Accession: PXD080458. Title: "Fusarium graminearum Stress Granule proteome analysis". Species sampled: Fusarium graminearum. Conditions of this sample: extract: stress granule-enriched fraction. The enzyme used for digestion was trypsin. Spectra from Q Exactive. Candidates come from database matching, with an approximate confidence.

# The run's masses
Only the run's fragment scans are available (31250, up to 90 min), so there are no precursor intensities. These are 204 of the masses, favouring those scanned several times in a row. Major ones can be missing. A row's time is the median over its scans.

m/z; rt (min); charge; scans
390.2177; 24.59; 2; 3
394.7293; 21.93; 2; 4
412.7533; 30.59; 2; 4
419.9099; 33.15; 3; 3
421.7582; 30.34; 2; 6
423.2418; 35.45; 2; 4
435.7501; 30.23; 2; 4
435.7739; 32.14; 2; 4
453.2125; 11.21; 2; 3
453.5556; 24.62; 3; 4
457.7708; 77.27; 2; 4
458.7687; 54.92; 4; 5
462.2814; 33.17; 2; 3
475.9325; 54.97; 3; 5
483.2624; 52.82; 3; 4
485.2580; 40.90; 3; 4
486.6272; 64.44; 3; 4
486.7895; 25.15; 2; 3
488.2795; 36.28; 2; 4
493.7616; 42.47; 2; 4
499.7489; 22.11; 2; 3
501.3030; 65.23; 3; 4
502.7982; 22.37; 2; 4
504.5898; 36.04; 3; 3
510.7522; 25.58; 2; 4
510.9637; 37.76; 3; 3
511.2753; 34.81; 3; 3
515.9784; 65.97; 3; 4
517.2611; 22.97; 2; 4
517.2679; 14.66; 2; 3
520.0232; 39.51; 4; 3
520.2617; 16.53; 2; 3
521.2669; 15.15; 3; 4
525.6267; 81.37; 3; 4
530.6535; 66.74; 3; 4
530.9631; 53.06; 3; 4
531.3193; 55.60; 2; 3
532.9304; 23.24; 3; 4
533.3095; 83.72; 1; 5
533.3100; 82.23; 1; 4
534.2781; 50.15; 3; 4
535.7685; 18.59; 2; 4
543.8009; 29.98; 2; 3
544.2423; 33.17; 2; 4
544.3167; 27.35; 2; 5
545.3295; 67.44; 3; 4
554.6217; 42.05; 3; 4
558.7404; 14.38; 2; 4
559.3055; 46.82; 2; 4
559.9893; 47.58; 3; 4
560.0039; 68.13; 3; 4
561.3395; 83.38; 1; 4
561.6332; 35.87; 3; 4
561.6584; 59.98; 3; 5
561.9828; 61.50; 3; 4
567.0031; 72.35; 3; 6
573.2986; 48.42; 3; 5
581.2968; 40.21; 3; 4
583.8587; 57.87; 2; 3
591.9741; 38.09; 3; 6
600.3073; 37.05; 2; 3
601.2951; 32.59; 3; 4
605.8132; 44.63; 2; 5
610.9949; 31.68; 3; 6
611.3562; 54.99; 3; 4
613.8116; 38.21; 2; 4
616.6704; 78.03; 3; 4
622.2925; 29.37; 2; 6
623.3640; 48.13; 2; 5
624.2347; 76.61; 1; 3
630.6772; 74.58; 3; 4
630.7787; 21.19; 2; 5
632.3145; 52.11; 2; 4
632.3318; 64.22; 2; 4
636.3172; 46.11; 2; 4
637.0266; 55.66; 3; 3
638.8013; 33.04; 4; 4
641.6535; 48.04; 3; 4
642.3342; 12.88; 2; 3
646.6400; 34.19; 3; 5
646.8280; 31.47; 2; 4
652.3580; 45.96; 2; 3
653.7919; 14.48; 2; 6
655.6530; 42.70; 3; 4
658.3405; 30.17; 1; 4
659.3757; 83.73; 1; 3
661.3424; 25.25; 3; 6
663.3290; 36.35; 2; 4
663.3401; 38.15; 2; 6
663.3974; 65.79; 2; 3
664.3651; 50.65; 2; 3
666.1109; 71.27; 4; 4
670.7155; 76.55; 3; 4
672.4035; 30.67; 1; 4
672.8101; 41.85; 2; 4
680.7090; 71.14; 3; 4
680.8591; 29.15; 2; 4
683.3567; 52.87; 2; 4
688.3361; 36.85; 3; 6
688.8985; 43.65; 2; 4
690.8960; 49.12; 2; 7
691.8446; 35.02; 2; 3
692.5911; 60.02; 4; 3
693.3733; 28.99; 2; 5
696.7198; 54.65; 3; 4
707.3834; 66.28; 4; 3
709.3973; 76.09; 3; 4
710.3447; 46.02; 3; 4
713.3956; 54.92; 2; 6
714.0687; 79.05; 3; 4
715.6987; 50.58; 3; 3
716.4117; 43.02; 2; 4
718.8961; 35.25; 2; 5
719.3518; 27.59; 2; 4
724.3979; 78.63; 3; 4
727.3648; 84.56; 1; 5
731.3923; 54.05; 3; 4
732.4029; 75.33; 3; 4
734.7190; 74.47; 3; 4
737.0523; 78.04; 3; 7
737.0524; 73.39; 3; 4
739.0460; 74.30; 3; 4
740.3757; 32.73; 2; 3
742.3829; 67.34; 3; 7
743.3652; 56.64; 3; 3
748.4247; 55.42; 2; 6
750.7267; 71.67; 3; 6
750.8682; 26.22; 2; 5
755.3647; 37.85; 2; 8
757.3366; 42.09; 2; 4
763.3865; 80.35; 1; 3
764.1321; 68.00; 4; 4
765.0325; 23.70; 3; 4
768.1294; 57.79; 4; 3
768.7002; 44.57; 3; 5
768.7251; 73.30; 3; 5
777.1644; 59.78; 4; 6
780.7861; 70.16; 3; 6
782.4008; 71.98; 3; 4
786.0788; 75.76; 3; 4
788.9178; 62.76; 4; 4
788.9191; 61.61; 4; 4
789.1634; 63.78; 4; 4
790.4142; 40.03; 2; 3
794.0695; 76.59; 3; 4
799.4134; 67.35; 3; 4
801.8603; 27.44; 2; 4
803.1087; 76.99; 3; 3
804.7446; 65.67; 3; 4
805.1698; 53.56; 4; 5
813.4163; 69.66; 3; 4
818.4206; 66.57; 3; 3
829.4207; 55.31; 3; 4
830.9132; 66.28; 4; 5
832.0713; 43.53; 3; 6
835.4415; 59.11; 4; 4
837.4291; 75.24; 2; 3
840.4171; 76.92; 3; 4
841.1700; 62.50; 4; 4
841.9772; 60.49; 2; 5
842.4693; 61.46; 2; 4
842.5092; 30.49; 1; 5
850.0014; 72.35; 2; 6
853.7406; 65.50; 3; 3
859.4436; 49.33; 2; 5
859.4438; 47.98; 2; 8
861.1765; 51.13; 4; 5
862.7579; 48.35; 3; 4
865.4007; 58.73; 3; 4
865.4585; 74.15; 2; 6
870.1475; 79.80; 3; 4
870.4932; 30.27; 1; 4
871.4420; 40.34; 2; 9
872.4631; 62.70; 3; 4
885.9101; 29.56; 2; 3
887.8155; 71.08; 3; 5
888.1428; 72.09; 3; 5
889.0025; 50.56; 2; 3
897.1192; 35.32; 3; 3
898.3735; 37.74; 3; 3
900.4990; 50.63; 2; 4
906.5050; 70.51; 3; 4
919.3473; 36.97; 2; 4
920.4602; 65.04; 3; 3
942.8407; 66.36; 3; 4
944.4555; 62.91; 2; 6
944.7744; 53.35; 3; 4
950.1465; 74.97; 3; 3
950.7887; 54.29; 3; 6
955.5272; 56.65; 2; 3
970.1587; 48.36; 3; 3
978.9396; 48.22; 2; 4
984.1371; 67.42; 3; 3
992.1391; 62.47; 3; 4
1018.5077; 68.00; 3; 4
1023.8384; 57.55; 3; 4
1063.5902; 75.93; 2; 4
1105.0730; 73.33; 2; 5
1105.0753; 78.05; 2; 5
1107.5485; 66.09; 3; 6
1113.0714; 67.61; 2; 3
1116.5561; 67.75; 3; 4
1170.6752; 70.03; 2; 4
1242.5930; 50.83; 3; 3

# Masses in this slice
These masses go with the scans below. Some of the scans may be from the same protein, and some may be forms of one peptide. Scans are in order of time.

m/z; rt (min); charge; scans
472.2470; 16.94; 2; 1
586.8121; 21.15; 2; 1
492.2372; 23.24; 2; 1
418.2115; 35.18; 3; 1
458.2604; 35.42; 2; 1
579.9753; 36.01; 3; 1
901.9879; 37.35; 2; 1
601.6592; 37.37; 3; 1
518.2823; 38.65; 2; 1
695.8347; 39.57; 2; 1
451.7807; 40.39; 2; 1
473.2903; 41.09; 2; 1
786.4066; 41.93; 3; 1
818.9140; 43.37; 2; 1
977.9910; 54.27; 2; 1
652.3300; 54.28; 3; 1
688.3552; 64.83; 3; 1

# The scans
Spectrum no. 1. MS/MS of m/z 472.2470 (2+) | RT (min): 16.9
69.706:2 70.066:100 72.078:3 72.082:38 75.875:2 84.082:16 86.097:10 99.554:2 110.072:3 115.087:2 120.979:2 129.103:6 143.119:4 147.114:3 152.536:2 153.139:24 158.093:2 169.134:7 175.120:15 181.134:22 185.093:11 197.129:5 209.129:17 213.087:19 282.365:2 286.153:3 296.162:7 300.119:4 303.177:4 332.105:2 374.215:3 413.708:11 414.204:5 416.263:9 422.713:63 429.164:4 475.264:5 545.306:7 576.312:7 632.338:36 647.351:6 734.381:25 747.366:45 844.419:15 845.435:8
Call: VPDSEIQR
ID confidence: 0.99
Peaks accounted for:
- imm(P), 70.07
- imm(V), 72.08
- imm(L/I), 86.10
- y1-NH3, 158.09
- a2, 169.13
- y1, 175.12
- int. PD-CO, 185.09
- b2, 197.13
- int. PD, 213.09
- y2-NH3, 286.15
- int. PDS, 300.12
- y2, 303.18
- y7-H2O++, 413.71
- y7-NH3++, 414.20
- y3, 416.26
- y7++, 422.71
- int. PDSE, 429.16
- y4, 545.31
- y5, 632.34
- y6, 747.37
- y7, 844.42

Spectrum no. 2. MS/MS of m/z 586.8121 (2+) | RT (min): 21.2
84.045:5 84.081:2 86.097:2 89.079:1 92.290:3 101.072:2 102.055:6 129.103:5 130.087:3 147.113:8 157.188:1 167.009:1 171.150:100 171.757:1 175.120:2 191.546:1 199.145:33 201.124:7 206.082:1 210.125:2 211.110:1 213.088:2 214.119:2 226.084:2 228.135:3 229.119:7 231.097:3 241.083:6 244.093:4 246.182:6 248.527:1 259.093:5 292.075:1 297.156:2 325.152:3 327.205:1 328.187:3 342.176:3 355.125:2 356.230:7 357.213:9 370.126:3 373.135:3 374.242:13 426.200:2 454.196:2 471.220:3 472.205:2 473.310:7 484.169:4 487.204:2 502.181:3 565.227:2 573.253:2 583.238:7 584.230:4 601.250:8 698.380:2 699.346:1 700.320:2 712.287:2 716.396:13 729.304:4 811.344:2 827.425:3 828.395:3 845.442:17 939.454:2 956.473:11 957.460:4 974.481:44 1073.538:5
Call: VVEEENVQVK
ID confidence: 0.99
Peaks accounted for:
- imm(E-H2O), 84.05
- imm(K-NH3), 84.08
- imm(Q), 101.07
- imm(E), 102.06
- y1-H2O, 129.10
- y1-NH3, 130.09
- y1, 147.11
- a2, 171.15
- b2, 199.15
- int. VE-CO, 201.12
- int. VE-H2O, 211.11
- int. NV, 214.12
- int. EN-H2O, 226.08
- int. VQ, 228.14
- int. VE, 229.12
- int. EE-CO, 231.10
- int. EE-H2O, 241.08
- int. EN, 244.09
- y2, 246.18
- int. EE, 259.09
- int. VQV, 327.21
- b3, 328.19
- int. NVQ, 342.18
- int. EEN-H2O, 355.13
- y3-H2O, 356.23
- y3-NH3, 357.21
- int. EEN, 373.14
- y3, 374.24
- int. ENVQ, 471.22
- int. EENV, 472.21
- y4, 473.31
- int. VEEE, 487.20
- int. EEEN, 502.18
- y6-H2O, 698.38
- b6, 700.32
- y6, 716.40
- y7-H2O, 827.43
- y7, 845.44
- y8-H2O, 956.47
- y8-NH3, 957.46
- y8, 974.48
- y9, 1073.54

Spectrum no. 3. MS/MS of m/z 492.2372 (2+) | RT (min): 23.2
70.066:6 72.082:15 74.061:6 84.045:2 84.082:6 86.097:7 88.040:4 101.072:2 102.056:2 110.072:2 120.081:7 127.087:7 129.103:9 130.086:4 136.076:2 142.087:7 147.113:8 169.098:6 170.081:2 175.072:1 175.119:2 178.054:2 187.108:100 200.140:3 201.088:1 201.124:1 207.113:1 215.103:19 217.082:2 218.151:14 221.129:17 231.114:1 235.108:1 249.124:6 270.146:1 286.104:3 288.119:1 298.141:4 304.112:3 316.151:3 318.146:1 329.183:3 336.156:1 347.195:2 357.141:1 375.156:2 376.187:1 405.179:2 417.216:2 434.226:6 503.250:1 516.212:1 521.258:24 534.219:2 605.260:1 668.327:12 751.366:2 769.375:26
Call: DVTFSSEAK
ID confidence: 0.99
Peaks accounted for:
- imm(V), 72.08
- imm(T), 74.06
- imm(E-H2O), 84.05
- imm(K-NH3), 84.08
- a1, 88.04
- imm(E), 102.06
- imm(F), 120.08
- y1-H2O, 129.10
- y1-NH3, 130.09
- y1, 147.11
- int. SS, 175.07
- a2, 187.11
- y2-H2O, 200.14
- int. EA, 201.09
- y2-NH3, 201.12
- int. FS-CO, 207.11
- b2, 215.10
- int. SE, 217.08
- y2, 218.15
- int. TF-CO, 221.13
- int. TF-H2O, 231.11
- int. FS, 235.11
- int. TF, 249.12
- int. SSE-H2O, 286.10
- int. SEA, 288.12
- b3-H2O, 298.14
- int. SSE, 304.11
- b3, 316.15
- int. TFS-H2O, 318.15
- y3-H2O, 329.18
- int. TFS, 336.16
- y3, 347.20
- y7-H2O++, 376.19
- y4, 434.23
- y5-H2O, 503.25
- y5, 521.26
- y6, 668.33
- y7-H2O, 751.37
- y7, 769.38

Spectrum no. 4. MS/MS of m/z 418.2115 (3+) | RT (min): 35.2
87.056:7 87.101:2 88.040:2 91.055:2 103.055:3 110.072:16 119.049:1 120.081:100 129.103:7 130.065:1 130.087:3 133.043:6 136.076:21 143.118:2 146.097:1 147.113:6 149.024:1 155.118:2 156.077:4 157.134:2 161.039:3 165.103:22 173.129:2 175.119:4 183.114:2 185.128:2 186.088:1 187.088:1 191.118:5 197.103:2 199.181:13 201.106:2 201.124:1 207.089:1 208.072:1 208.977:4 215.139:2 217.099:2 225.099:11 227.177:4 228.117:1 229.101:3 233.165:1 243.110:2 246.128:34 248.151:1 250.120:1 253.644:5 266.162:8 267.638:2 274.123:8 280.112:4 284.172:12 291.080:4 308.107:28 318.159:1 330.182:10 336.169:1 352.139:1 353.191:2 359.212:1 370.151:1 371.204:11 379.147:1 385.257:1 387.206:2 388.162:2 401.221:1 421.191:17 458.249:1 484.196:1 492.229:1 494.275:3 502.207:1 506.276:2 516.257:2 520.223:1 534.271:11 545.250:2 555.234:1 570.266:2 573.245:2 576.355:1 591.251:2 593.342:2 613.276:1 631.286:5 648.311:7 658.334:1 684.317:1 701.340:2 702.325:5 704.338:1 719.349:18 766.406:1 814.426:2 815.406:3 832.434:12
Call: FC[+57.0215]IIANYSHK
ID confidence: 0.99
Peaks accounted for:
- imm(N), 87.06
- imm(H), 110.07
- imm(F), 120.08
- y1-H2O, 129.10
- y1-NH3, 130.09
- imm(C(cam)), 133.04
- imm(Y), 136.08
- y1, 147.11
- int. IA-CO, 157.13
- int. IA, 185.13
- int. AN, 186.09
- int. SH-CO, 197.10
- int. II-CO, 199.18
- int. SH-H2O, 207.09
- int. SH, 225.10
- int. II, 227.18
- int. C[+57.0215]I-CO, 246.13
- y2-H2O, 266.16
- y4++, 267.64
- int. C[+57.0215]I, 274.12
- a2, 280.11
- y2, 284.17
- b2, 308.11
- y3-H2O, 353.19
- int. YSH-H2O, 370.15
- y3, 371.20
- int. C[+57.0215]II, 387.21
- int. YSH, 388.16
- b3, 421.19
- int. NYSH, 502.21
- y4-H2O, 516.26
- b4, 534.27
- b9-NH3++, 545.25
- y5-NH3, 631.29
- y5, 648.31
- b6-H2O, 701.34
- b6-NH3, 702.33
- y7-H2O, 814.43
- y7-NH3, 815.41
- y7, 832.43

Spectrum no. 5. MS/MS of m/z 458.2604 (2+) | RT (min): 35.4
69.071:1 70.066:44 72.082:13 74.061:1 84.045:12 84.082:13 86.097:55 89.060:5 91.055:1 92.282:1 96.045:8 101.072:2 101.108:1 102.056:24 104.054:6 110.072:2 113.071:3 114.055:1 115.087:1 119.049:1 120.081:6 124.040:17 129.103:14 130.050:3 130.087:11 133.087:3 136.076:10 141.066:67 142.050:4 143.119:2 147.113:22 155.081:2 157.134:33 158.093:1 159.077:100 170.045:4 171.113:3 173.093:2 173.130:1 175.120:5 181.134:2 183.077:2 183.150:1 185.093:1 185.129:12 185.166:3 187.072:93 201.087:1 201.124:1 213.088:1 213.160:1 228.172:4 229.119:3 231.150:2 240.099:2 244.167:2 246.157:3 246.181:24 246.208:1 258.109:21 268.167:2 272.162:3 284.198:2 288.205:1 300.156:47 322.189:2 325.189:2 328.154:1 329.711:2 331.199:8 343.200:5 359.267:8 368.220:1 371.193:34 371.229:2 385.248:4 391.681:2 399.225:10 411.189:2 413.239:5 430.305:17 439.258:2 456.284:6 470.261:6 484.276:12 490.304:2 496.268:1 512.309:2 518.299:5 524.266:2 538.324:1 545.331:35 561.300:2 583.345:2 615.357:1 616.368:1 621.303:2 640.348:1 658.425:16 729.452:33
Call: GEAIDALVK
ID confidence: 0.99
Peaks accounted for:
- imm(V), 72.08
- imm(E-H2O), 84.05
- imm(K-NH3), 84.08
- imm(L/I), 86.10
- imm(K), 101.11
- imm(E), 102.06
- y1-H2O, 129.10
- y1-NH3, 130.09
- y1, 147.11
- int. AI-CO, 157.13
- a2, 159.08
- int. EA-CO, 173.09
- int. EA-H2O, 183.08
- int. AI, 185.13
- int. LV-CO, 185.17
- b2, 187.07
- int. EA, 201.09
- int. ID-CO, 201.12
- int. LV, 213.16
- y2-H2O, 228.17
- int. ID, 229.12
- b3-H2O, 240.10
- y2, 246.18
- b3, 258.11
- int. ALV, 284.20
- int. AID, 300.16
- y6++, 329.71
- a4, 343.20
- y3, 359.27
- b4, 371.19
- int. DALV, 399.23
- int. IDAL, 413.24
- y4, 430.31
- y5, 545.33
- y7, 729.45

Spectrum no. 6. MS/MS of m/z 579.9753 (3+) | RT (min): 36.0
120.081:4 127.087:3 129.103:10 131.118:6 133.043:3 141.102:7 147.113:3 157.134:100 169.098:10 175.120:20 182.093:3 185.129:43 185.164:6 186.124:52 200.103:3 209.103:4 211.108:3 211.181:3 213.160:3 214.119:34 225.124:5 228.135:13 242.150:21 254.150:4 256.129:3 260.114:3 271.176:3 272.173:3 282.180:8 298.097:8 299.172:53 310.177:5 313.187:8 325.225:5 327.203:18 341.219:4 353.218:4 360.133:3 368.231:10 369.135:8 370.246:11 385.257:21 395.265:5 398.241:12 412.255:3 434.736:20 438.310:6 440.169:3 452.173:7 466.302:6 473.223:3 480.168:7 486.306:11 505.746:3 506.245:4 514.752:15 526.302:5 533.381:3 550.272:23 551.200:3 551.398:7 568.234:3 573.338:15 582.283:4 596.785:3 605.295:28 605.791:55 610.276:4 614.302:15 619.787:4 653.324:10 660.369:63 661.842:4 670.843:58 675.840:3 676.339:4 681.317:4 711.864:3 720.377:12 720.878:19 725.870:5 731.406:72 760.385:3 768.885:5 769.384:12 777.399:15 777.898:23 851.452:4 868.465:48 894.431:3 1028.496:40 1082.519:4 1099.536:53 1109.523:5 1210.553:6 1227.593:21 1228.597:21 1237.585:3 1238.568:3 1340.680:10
Call: ALNVLQAC[+57.0215]HASSTPLR
ID confidence: 0.99
Peaks accounted for:
- imm(C(cam)), 133.04
- a2, 157.13
- y1, 175.12
- b2, 185.13
- int. VL-CO, 185.16
- int. NV-CO, 186.12
- int. QA, 200.10
- int. HA, 209.10
- int. VL, 213.16
- int. NV, 214.12
- int. LN, 228.14
- int. LQ, 242.15
- a3, 271.18
- int. C[+57.0215]H, 298.10
- b3, 299.17
- int. LQA, 313.19
- int. LNV, 327.20
- int. VLQ, 341.22
- int. QAC[+57.0215], 360.13
- y3-NH3, 368.23
- int. AC[+57.0215]H, 369.14
- a4, 370.25
- y3, 385.26
- b4, 398.24
- int. VLQA, 412.26
- y8++, 434.74
- int. LQAC[+57.0215], 473.22
- y4, 486.31
- y9-H2O++, 505.75
- y9++, 514.75
- y10++, 550.27
- y5, 573.34
- y11-H2O++, 605.30
- y11-NH3++, 605.79
- y11++, 614.30
- y6, 660.37
- y12-H2O++, 661.84
- y12++, 670.84
- y13-NH3++, 711.86
- y13++, 720.38
- y13++ iso1, 720.88
- y7, 731.41
- y14-NH3++, 768.89
- y14++, 777.40
- y14++ iso1, 777.90
- y8, 868.47
- y9, 1028.50
- y10, 1099.54
- y11, 1227.59
- y11 iso1, 1228.60
- y12, 1340.68

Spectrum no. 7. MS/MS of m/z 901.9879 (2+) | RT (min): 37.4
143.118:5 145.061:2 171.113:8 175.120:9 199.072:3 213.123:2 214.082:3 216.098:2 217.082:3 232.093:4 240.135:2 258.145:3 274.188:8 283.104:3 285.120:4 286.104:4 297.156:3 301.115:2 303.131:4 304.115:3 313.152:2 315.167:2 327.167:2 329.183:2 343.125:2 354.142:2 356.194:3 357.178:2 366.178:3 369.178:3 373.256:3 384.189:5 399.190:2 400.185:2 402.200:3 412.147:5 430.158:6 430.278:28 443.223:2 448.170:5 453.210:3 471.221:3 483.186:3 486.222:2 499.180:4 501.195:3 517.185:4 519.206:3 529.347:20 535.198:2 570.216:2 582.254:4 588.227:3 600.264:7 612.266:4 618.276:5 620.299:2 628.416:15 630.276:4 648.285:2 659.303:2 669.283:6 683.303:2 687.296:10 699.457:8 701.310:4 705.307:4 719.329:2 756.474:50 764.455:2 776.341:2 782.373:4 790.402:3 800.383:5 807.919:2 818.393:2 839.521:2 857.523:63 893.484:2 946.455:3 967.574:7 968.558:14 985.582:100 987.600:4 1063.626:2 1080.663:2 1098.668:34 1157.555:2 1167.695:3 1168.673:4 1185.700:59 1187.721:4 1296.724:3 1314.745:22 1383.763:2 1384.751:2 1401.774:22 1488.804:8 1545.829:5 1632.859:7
Call: VASGSSESIQTGAVVGVVR
ID confidence: 0.99
Peaks accounted for:
- a2, 143.12
- int. SG, 145.06
- b2, 171.11
- y1, 175.12
- int. SE-H2O, 199.07
- int. SGS-H2O, 214.08
- int. ASG, 216.10
- int. SE, 217.08
- int. SGS, 232.09
- b3-H2O, 240.14
- b3, 258.15
- y2, 274.19
- int. SSE-H2O, 286.10
- b4-H2O, 297.16
- int. ASGS, 303.13
- int. SSE, 304.12
- b4, 315.17
- int. SIQ, 329.18
- y3, 373.26
- b5-H2O, 384.19
- b5, 402.20
- y4, 430.28
- b6-H2O, 471.22
- y5, 529.35
- b7-H2O, 600.26
- b7, 618.28
- y6, 628.42
- b8-H2O, 687.30
- y7, 699.46
- b8, 705.31
- y8, 756.47
- a9, 790.40
- b9-H2O, 800.38
- b9, 818.39
- y9, 857.52
- b10, 946.46
- y10-H2O, 967.57
- y10-NH3, 968.56
- y10, 985.58
- y11-H2O, 1080.66
- y11, 1098.67
- b13-H2O, 1157.56
- y12-H2O, 1167.70
- y12-NH3, 1168.67
- y12, 1185.70
- y13-H2O, 1296.72
- y13, 1314.75
- y14-H2O, 1383.76
- y14-NH3, 1384.75
- y14, 1401.77
- y15, 1488.80
- y16, 1545.83
- y17, 1632.86

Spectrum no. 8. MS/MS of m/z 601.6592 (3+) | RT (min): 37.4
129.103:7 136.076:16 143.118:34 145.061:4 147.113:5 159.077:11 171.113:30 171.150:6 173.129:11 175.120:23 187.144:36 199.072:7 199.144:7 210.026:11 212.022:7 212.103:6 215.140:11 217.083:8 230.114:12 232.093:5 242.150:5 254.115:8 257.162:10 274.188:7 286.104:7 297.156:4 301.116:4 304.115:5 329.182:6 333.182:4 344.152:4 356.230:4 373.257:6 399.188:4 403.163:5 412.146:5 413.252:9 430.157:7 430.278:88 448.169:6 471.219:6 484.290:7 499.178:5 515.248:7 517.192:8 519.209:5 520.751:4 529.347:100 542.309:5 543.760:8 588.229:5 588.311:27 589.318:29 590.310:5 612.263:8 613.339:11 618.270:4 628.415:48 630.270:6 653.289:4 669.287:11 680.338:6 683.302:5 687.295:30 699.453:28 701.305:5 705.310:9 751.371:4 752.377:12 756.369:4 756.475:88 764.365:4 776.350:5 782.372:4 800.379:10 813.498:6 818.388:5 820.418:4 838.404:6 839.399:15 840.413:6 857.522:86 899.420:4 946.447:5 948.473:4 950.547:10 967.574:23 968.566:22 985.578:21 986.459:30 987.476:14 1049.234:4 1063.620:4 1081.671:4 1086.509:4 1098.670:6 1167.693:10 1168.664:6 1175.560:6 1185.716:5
The same neutral mass as scan 7, at another charge and at about the same time. Shared peaks include scan 7's y4, y5, y6, y7, y8, y9, y10 and y11.
Call: VASGSSESIQTGAVVGVVR
ID confidence: 0.99
Peaks accounted for:
- a2, 143.12
- int. SG, 145.06
- int. AS, 159.08
- b2, 171.11
- int. VV-CO, 171.15
- y1, 175.12
- int. SE-H2O, 199.07
- int. VV, 199.14
- int. QT-H2O, 212.10
- int. SE, 217.08
- int. QT, 230.11
- int. SGS, 232.09
- int. IQ, 242.15
- y2-NH3, 257.16
- y2, 274.19
- int. SSE-H2O, 286.10
- b4-H2O, 297.16
- int. SSE, 304.12
- int. SIQ, 329.18
- y3-NH3, 356.23
- y3, 373.26
- y4-NH3, 413.25
- y4, 430.28
- b6-H2O, 471.22
- y10-H2O++, 484.29
- y5, 529.35
- b7, 618.27
- y6, 628.42
- b8-H2O, 687.30
- y7, 699.45
- b8, 705.31
- y8, 756.48
- b9-H2O, 800.38
- b9, 818.39
- y9, 857.52
- b10, 946.45
- y10-H2O, 967.57
- y10, 985.58
- b12-H2O, 1086.51
- y11, 1098.67
- y12-H2O, 1167.69
- y12-NH3, 1168.66
- b13, 1175.56

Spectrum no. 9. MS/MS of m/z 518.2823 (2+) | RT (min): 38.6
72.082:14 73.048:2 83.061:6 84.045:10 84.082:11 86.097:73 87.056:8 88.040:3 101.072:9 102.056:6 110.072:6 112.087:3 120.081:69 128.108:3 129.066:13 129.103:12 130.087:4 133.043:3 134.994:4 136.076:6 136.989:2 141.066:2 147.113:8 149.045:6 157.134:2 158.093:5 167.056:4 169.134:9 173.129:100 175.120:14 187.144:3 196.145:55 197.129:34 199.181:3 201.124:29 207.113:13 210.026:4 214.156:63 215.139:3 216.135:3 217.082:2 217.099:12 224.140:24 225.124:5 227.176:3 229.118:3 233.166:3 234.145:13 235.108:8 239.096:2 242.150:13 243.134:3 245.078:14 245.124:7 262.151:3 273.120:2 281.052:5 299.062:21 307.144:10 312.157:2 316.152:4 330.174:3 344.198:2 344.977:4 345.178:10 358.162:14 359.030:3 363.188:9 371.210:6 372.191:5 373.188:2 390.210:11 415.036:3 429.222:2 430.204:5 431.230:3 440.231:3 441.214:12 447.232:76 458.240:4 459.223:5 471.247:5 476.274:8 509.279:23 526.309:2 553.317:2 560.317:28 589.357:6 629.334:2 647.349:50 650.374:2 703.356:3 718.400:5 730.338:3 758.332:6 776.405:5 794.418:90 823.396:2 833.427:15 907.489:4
Call: QIFSLGGASR
ID confidence: 0.99
Peaks accounted for:
- imm(Q-NH3), 84.05
- imm(L/I), 86.10
- a1, 101.07
- imm(R-NH3), 112.09
- imm(F), 120.08
- int. GA, 129.07
- y1-NH3, 158.09
- int. SL-CO, 173.13
- y1, 175.12
- int. SL, 201.12
- int. FS-CO, 207.11
- a2, 214.16
- int. FS-H2O, 217.10
- b2-H2O, 224.14
- b2-NH3, 225.12
- int. FS, 235.11
- b2, 242.15
- y2-NH3, 245.12
- y2, 262.15
- int. GGAS, 273.12
- b3-H2O, 371.21
- b3-NH3, 372.19
- y4-NH3, 373.19
- y4, 390.21
- y5-H2O, 429.22
- y5-NH3, 430.20
- y5, 447.23
- b4-H2O, 458.24
- b4-NH3, 459.22
- prec-H2O++, 509.28
- y6, 560.32
- b6-NH3, 629.33
- y7, 647.35
- y8-H2O, 776.41
- y8, 794.42

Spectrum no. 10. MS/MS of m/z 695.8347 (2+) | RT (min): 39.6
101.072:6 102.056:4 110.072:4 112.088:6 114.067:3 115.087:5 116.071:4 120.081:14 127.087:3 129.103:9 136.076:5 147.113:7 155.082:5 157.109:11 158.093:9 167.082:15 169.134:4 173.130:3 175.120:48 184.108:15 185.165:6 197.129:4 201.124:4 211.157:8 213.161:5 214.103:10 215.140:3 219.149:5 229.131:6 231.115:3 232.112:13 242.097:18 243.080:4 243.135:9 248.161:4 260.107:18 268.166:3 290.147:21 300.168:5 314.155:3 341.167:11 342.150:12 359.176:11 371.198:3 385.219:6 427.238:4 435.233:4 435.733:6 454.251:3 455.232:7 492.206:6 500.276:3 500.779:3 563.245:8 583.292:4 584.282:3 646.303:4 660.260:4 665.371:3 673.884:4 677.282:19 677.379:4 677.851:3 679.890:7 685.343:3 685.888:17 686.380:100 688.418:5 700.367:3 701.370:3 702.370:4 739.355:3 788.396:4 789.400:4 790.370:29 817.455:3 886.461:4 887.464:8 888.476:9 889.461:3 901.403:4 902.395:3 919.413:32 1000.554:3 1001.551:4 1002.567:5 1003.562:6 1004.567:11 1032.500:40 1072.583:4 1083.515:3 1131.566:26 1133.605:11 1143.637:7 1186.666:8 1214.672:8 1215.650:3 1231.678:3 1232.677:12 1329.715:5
Call: QMVLELNASDDR
ID confidence: 0.99
Peaks accounted for:
- a1, 101.07
- imm(E), 102.06
- imm(R-NH3), 112.09
- y1-H2O, 157.11
- y1-NH3, 158.09
- y1, 175.12
- int. VL-CO, 185.17
- int. VL, 213.16
- int. LE-CO, 215.14
- int. MV, 231.12
- a2, 232.11
- b2-H2O, 242.10
- b2-NH3, 243.08
- int. LE, 243.14
- b2, 260.11
- y2, 290.15
- b3-H2O, 341.17
- b3-NH3, 342.15
- b3, 359.18
- b4-H2O, 454.25
- b4-NH3, 455.23
- y4, 492.21
- y5, 563.25
- b5-H2O, 583.29
- y6-NH3, 660.26
- y6, 677.28
- y7, 790.37
- y8-H2O, 901.40
- y8-NH3, 902.40
- y8, 919.41
- y9, 1032.50
- b10-H2O, 1083.52
- y10, 1131.57

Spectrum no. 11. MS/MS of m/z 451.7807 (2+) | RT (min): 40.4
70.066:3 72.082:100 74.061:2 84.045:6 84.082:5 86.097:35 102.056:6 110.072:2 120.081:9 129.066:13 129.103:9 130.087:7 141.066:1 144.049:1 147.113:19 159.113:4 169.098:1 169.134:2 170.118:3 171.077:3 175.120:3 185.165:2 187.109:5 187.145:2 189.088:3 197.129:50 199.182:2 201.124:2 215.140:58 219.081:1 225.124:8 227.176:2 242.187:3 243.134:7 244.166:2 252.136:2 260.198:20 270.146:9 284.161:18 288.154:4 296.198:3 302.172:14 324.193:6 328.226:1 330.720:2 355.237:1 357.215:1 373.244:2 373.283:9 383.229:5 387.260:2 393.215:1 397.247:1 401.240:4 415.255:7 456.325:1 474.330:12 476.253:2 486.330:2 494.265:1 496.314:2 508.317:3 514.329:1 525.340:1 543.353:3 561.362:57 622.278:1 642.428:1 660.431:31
Call: EIVSTLLK
ID confidence: 0.99
Peaks accounted for:
- imm(V), 72.08
- imm(T), 74.06
- imm(E-H2O), 84.05
- imm(K-NH3), 84.08
- imm(L/I), 86.10
- a1, 102.06
- y1-H2O, 129.10
- y1-NH3, 130.09
- y1, 147.11
- int. VS-CO, 159.11
- int. VS-H2O, 169.10
- int. ST-H2O, 171.08
- int. VS, 187.11
- int. ST, 189.09
- int. LL-CO, 199.18
- a2, 215.14
- b2-H2O, 225.12
- int. LL, 227.18
- y2-H2O, 242.19
- b2, 243.13
- y2, 260.20
- int. VST-H2O, 270.15
- int. STL-H2O, 284.16
- int. VST, 288.15
- int. STL, 302.17
- b3-H2O, 324.19
- int. TLL, 328.23
- y6++, 330.72
- y3, 373.28
- y7++, 387.26
- int. IVST, 401.24
- int. STLL, 415.26
- y4, 474.33
- y5-H2O, 543.35
- y5, 561.36
- y6, 660.43

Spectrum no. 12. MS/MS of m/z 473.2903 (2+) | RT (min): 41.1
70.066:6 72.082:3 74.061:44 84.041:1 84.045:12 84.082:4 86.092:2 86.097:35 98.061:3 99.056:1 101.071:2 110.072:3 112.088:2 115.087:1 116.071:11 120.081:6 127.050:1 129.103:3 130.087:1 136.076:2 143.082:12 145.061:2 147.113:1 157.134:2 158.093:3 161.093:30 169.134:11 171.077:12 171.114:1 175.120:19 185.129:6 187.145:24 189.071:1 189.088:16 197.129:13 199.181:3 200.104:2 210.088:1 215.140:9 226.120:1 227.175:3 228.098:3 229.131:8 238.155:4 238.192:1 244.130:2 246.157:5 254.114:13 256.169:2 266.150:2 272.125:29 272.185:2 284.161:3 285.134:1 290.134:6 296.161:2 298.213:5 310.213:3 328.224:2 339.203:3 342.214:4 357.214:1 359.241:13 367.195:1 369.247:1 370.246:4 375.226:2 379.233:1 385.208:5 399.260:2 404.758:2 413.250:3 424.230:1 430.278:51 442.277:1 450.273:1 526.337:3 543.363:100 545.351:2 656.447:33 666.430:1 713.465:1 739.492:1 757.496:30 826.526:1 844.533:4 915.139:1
Call: TSTILALAR
ID confidence: 0.99
Peaks accounted for:
- a1, 74.06
- imm(L/I), 86.10
- imm(R-NH3), 112.09
- int. LA-CO, 157.13
- y1-NH3, 158.09
- a2, 161.09
- b2-H2O, 171.08
- y1, 175.12
- int. LA, 185.13
- int. TI-CO, 187.15
- b2, 189.09
- int. TI-H2O, 197.13
- int. IL-CO, 199.18
- int. TI, 215.14
- int. IL, 227.18
- y2-NH3, 229.13
- y2, 246.16
- b3-H2O, 272.13
- y5++, 272.19
- b3, 290.13
- int. ILA, 298.21
- int. TIL-H2O, 310.21
- int. TIL, 328.22
- y3-NH3, 342.21
- y3, 359.24
- y7-H2O++, 370.25
- b4-H2O, 385.21
- int. TILA, 399.26
- y4-NH3, 413.25
- y4, 430.28
- y5-NH3, 526.34
- y5, 543.36
- y6, 656.45
- y7-H2O, 739.49
- y7, 757.50
- y8, 844.53

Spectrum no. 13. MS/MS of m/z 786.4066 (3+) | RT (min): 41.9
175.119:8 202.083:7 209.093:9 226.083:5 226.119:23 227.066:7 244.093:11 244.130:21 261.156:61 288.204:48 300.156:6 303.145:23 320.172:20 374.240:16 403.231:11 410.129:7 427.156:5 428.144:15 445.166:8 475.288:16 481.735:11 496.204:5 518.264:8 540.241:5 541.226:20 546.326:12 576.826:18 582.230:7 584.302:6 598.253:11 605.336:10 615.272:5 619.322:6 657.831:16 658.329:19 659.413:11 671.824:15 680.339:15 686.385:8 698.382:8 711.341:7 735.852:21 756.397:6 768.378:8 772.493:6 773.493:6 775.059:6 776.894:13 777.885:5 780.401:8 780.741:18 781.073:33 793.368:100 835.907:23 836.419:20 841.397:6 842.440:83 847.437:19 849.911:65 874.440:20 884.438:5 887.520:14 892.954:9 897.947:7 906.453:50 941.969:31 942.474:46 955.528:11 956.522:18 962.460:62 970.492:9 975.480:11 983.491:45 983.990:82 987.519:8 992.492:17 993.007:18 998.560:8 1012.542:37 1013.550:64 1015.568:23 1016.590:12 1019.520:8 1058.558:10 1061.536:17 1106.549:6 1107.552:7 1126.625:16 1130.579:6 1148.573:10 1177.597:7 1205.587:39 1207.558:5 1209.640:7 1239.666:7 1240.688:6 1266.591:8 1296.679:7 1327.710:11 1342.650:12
Call: YRPTTLDDVSGHQDILATINK
ID confidence: 0.99
Peaks accounted for:
- y2-NH3, 244.13
- y2, 261.16
- int. PTT, 300.16
- b2-NH3, 303.15
- b2, 320.17
- y3, 374.24
- y4, 475.29
- b8++, 481.74
- b4, 518.26
- y5, 546.33
- y10++, 576.83
- y11++, 605.34
- b5, 619.32
- y6, 659.41
- b12++, 671.82
- y13++, 698.38
- b13++, 735.85
- y7, 772.49
- prec-H2O+++, 780.40
- prec-NH3+++, 780.74
- prec-NH3+++ iso1, 781.07
- b14++, 793.37
- b15-NH3++, 841.40
- b7, 847.44
- b15++, 849.91
- y8, 887.52
- b16-NH3++, 897.95
- b16++, 906.45
- b17++, 941.97
- b17++ iso1, 942.47
- b8, 962.46
- b18-H2O++, 983.49
- b18-NH3++, 983.99
- b18++, 992.49
- y9-NH3, 998.56
- y9, 1015.57
- y19++, 1019.52
- b9, 1061.54
- b10, 1148.57
- b11, 1205.59
- y12, 1296.68
- b12, 1342.65
Probably mixed in: QDSNLGIGPAVDDIR, 2+, precursor 785.40. Ions: y1 175.12, b2 244.09, y2 288.20, y3 403.23, b4 445.17, b6 615.27, y8 842.44, y9 955.53, y10 1012.54, y12 1239.67

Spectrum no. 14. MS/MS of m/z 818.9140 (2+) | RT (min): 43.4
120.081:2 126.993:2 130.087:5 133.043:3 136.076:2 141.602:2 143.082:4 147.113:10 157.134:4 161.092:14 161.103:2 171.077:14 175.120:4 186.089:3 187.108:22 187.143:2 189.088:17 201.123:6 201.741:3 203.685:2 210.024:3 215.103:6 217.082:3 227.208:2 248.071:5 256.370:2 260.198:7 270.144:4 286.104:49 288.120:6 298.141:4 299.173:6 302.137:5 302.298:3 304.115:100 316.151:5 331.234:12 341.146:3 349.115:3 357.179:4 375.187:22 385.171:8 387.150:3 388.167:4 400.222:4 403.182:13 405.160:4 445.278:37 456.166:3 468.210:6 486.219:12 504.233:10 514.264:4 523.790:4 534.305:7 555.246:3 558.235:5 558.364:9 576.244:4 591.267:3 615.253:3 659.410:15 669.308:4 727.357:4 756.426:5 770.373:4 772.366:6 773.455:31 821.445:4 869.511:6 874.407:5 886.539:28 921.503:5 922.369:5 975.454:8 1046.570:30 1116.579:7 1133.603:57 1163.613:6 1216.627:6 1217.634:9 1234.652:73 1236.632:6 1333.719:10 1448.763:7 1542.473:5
Call: TSDVTSC[+57.0215]LNTINALK
ID confidence: 0.99
Peaks accounted for:
- y1-NH3, 130.09
- imm(C(cam)), 133.04
- y1, 147.11
- a2, 161.09
- b2-H2O, 171.08
- int. NA, 186.09
- int. DV-CO, 187.11
- b2, 189.09
- int. VT, 201.12
- int. DV, 215.10
- int. SC[+57.0215], 248.07
- y2, 260.20
- b3-H2O, 286.10
- int. DVT-H2O, 298.14
- int. INA, 299.17
- int. SDV, 302.14
- b3, 304.12
- int. DVT, 316.15
- y3, 331.23
- a4, 375.19
- b4-H2O, 385.17
- int. C[+57.0215]LN, 388.17
- int. TINA, 400.22
- b4, 403.18
- y4, 445.28
- b5-H2O, 486.22
- b5, 504.23
- y9++, 523.79
- y5, 558.36
- b6, 591.27
- y6, 659.41
- y7-NH3, 756.43
- y7, 773.46
- y8-NH3, 869.51
- y8, 886.54
- y9, 1046.57
- y10-NH3, 1116.58
- y10, 1133.60
- y11-NH3, 1217.63
- y11, 1234.65
- y12, 1333.72

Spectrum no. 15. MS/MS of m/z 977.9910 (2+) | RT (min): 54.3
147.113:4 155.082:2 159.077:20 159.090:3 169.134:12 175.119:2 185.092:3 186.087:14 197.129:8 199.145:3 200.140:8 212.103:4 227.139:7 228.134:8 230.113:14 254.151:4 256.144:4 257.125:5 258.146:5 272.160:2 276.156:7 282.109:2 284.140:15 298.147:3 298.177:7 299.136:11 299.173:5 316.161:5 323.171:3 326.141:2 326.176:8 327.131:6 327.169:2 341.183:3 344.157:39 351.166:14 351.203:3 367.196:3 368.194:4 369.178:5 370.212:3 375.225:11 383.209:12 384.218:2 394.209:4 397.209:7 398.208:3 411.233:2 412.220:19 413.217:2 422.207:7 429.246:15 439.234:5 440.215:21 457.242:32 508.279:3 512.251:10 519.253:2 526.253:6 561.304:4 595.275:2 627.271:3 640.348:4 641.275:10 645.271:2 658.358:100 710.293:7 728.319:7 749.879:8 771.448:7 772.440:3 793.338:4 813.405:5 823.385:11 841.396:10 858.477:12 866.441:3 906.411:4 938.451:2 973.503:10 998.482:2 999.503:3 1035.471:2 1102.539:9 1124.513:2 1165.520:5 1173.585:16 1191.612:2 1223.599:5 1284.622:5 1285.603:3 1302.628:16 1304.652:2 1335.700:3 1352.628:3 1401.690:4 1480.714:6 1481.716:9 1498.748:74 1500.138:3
Call: SAANLPVEAEDSLPWVEK
ID confidence: 0.99
Peaks accounted for:
- y1, 147.11
- b2, 159.08
- imm(W), 159.09
- int. PV-CO, 169.13
- int. AN, 186.09
- int. PV, 197.13
- int. NL-CO, 200.14
- b3-H2O, 212.10
- int. NL, 228.13
- b3, 230.11
- int. PW-CO, 256.14
- int. AAN, 257.13
- y2-H2O, 258.15
- y2, 276.16
- int. PW, 284.14
- int. SLP, 298.18
- int. ANL, 299.17
- a4, 316.16
- b4-NH3, 327.13
- b4, 344.16
- int. AANL, 370.21
- y3, 375.23
- int. PWV, 383.21
- int. PVEA, 397.21
- a5, 429.25
- b5-H2O, 439.23
- b5-NH3, 440.22
- b5, 457.24
- int. PWVE, 512.25
- int. PVEAE, 526.25
- y4, 561.30
- y5-H2O, 640.35
- y5, 658.36
- y13++, 749.88
- y6, 771.45
- y7, 858.48
- y8, 973.50
- y9, 1102.54
- y10, 1173.59
- y11-H2O, 1284.62
- y11-NH3, 1285.60
- y11, 1302.63
- y12, 1401.69
- y13-NH3, 1481.72
- y13, 1498.75

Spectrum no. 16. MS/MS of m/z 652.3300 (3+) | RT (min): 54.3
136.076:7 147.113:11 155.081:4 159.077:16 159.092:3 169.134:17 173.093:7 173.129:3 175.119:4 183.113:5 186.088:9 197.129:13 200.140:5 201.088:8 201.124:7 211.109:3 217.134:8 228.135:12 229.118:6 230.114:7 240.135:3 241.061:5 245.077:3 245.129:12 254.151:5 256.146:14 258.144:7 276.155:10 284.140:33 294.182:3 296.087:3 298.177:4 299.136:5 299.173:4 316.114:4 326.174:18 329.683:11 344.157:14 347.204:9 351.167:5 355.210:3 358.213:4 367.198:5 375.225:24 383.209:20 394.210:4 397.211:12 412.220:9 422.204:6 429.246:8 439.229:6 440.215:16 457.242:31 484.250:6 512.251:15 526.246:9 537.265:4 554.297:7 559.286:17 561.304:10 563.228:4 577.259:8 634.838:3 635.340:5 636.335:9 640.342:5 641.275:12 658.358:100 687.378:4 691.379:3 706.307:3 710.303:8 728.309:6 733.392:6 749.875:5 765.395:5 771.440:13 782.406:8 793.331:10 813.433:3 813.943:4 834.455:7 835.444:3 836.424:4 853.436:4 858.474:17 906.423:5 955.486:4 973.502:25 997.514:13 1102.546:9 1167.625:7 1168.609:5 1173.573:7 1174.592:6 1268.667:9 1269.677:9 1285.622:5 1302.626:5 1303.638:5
The same neutral mass as scan 15, at another charge and at about the same time. Shared peaks include that scan's y5, y6, y7, y8, y9, y10, y11 and y13++.
Call: SAANLPVEAEDSLPWVEK
ID confidence: 0.99
Peaks accounted for:
- y1, 147.11
- b2, 159.08
- imm(W), 159.09
- int. PV-CO, 169.13
- int. EA-CO, 173.09
- int. SL-CO, 173.13
- int. SL-H2O, 183.11
- int. AN, 186.09
- int. PV, 197.13
- int. EA, 201.09
- int. SL, 201.12
- int. VE-H2O, 211.11
- int. VE, 229.12
- b3, 230.11
- int. ED, 245.08
- int. PW-CO, 256.15
- y2-H2O, 258.14
- y2, 276.16
- int. PW, 284.14
- int. SLP, 298.18
- int. ANL, 299.17
- int. AED, 316.11
- int. PVE, 326.17
- y5++, 329.68
- b4, 344.16
- y3, 375.23
- int. PWV, 383.21
- int. PVEA, 397.21
- a5, 429.25
- b5-H2O, 439.23
- b5-NH3, 440.22
- b5, 457.24
- int. PWVE, 512.25
- b6-NH3, 537.27
- b6, 554.30
- y4, 561.30
- b7-NH3, 636.34
- y5-H2O, 640.34
- int. PVEAED, 641.28
- y5, 658.36
- y13++, 749.88
- y6, 771.44
- b8, 782.41
- b9-NH3, 836.42
- b9, 853.44
- y7, 858.47
- y8-H2O, 955.49
- y8, 973.50
- y9, 1102.55
- y10, 1173.57
- y11, 1302.63
- y11 iso1, 1303.64
Probably mixed in: LNTPFITGIYFKPDTAR, 3+, precursor 652.02. Ions: y1 175.12, b2 228.14, y3 347.20, y5 559.29, y6 687.38, y8 997.51, y10 1167.63, y11 1268.67

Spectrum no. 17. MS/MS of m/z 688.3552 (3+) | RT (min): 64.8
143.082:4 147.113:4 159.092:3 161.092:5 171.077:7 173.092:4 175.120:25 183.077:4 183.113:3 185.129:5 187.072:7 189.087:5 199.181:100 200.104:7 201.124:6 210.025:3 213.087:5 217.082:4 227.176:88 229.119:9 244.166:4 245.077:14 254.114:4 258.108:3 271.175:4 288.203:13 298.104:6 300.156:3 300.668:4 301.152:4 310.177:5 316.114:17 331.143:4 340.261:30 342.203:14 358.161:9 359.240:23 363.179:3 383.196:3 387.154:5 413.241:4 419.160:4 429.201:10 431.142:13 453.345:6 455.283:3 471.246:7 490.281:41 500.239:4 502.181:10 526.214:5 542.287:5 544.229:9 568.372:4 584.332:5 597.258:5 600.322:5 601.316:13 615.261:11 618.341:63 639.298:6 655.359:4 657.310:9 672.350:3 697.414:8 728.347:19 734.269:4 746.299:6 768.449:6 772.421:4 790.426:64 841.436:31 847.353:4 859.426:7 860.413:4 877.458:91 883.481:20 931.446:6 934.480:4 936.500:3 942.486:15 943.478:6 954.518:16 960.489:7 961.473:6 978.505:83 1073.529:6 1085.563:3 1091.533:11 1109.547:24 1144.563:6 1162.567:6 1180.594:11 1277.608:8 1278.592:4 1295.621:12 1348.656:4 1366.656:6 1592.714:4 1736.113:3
Call: LIILDEADAMTSTAQMALR
ID confidence: 0.99
Peaks accounted for:
- int. TS-CO, 161.09
- int. TS-H2O, 171.08
- int. TA, 173.09
- y1, 175.12
- int. AL, 185.13
- int. AD, 187.07
- int. TS, 189.09
- a2, 199.18
- int. AQ, 200.10
- int. LD-CO, 201.12
- int. DE-CO, 217.08
- b2, 227.18
- int. LD, 229.12
- int. DE, 245.08
- int. ADA, 258.11
- y2-NH3, 271.18
- y2, 288.20
- int. DEA-H2O, 298.10
- int. TAQ, 301.15
- int. DEA, 316.11
- int. AQM, 331.14
- b3, 340.26
- int. ILD, 342.20
- int. LDE, 358.16
- y3, 359.24
- int. EADA, 387.15
- int. DAMT, 419.16
- int. LDEA, 429.20
- int. DEAD, 431.14
- b4, 453.35
- int. ILDE, 471.25
- y4, 490.28
- b5, 568.37
- y5-NH3, 601.32
- y5, 618.34
- y12-H2O++, 639.30
- y6-NH3, 672.35
- b6, 697.41
- b7, 768.45
- y7-H2O, 772.42
- y7, 790.43
- y8, 877.46
- b8, 883.48
- b9-H2O, 936.50
- b9, 954.52
- y9-H2O, 960.49
- y9-NH3, 961.47
- y9, 978.51
- b10, 1085.56
- y10-H2O, 1091.53
- y10, 1109.55
- y11-H2O, 1162.57
- y11, 1180.59
- y12-H2O, 1277.61
- y12-NH3, 1278.59
- y12, 1295.62
- y13, 1366.66
- y15-H2O, 1592.71

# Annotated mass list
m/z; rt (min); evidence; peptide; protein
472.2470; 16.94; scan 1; VPDSEIQR; Replication factor C subunit 3 (A0A4U9FAU9)
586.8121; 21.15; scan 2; VVEEENVQVK; Replication factor C subunit 3 (A0A4U9FAU9)
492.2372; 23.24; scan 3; DVTFSSEAK; Replication factor C subunit 3 (A0A4U9FAU9)
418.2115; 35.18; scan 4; FC[+57.0215]IIANYSHK; Replication factor C subunit 3 (A0A4U9FAU9)
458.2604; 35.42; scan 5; GEAIDALVK; Replication factor C subunit 3 (A0A4U9FAU9)
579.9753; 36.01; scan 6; ALNVLQAC[+57.0215]HASSTPLR; Replication factor C subunit 3 (A0A4U9FAU9)
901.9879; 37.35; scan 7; VASGSSESIQTGAVVGVVR; Replication factor C subunit 3 (A0A4U9FAU9)
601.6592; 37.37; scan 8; VASGSSESIQTGAVVGVVR; Replication factor C subunit 3 (A0A4U9FAU9)
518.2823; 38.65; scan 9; QIFSLGGASR; Replication factor C subunit 3 (A0A4U9FAU9)
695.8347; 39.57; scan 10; QMVLELNASDDR; Replication factor C subunit 3 (A0A4U9FAU9)
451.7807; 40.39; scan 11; EIVSTLLK; Replication factor C subunit 3 (A0A4U9FAU9)
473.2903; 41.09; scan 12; TSTILALAR; Replication factor C subunit 3 (A0A4U9FAU9)
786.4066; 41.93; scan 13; YRPTTLDDVSGHQDILATINK; Replication factor C subunit 3 (A0A4U9FAU9)
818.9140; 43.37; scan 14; TSDVTSC[+57.0215]LNTINALK; Replication factor C subunit 3 (A0A4U9FAU9)
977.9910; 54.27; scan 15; SAANLPVEAEDSLPWVEK; Replication factor C subunit 3 (A0A4U9FAU9)
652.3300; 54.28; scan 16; SAANLPVEAEDSLPWVEK; Replication factor C subunit 3 (A0A4U9FAU9)
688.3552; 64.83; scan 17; LIILDEADAMTSTAQMALR; Replication factor C subunit 3 (A0A4U9FAU9)

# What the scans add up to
- Scans 1, 2, 3, 4, 5, 6, 7, 8, 9, 10, 11, 12, 13, 14, 15, 16 and 17: 15 peptides of Replication factor C subunit 3 (FUG_LOCUS355990, A0A4U9FAU9, Gibberella zeae). These scans cover residues 581-589, 594-632, 653-661, 671-682, 699-708, 718-736, 748-757, 786-804, 813-828, 835-842, 864-886 and 928-946 of its 954 residues.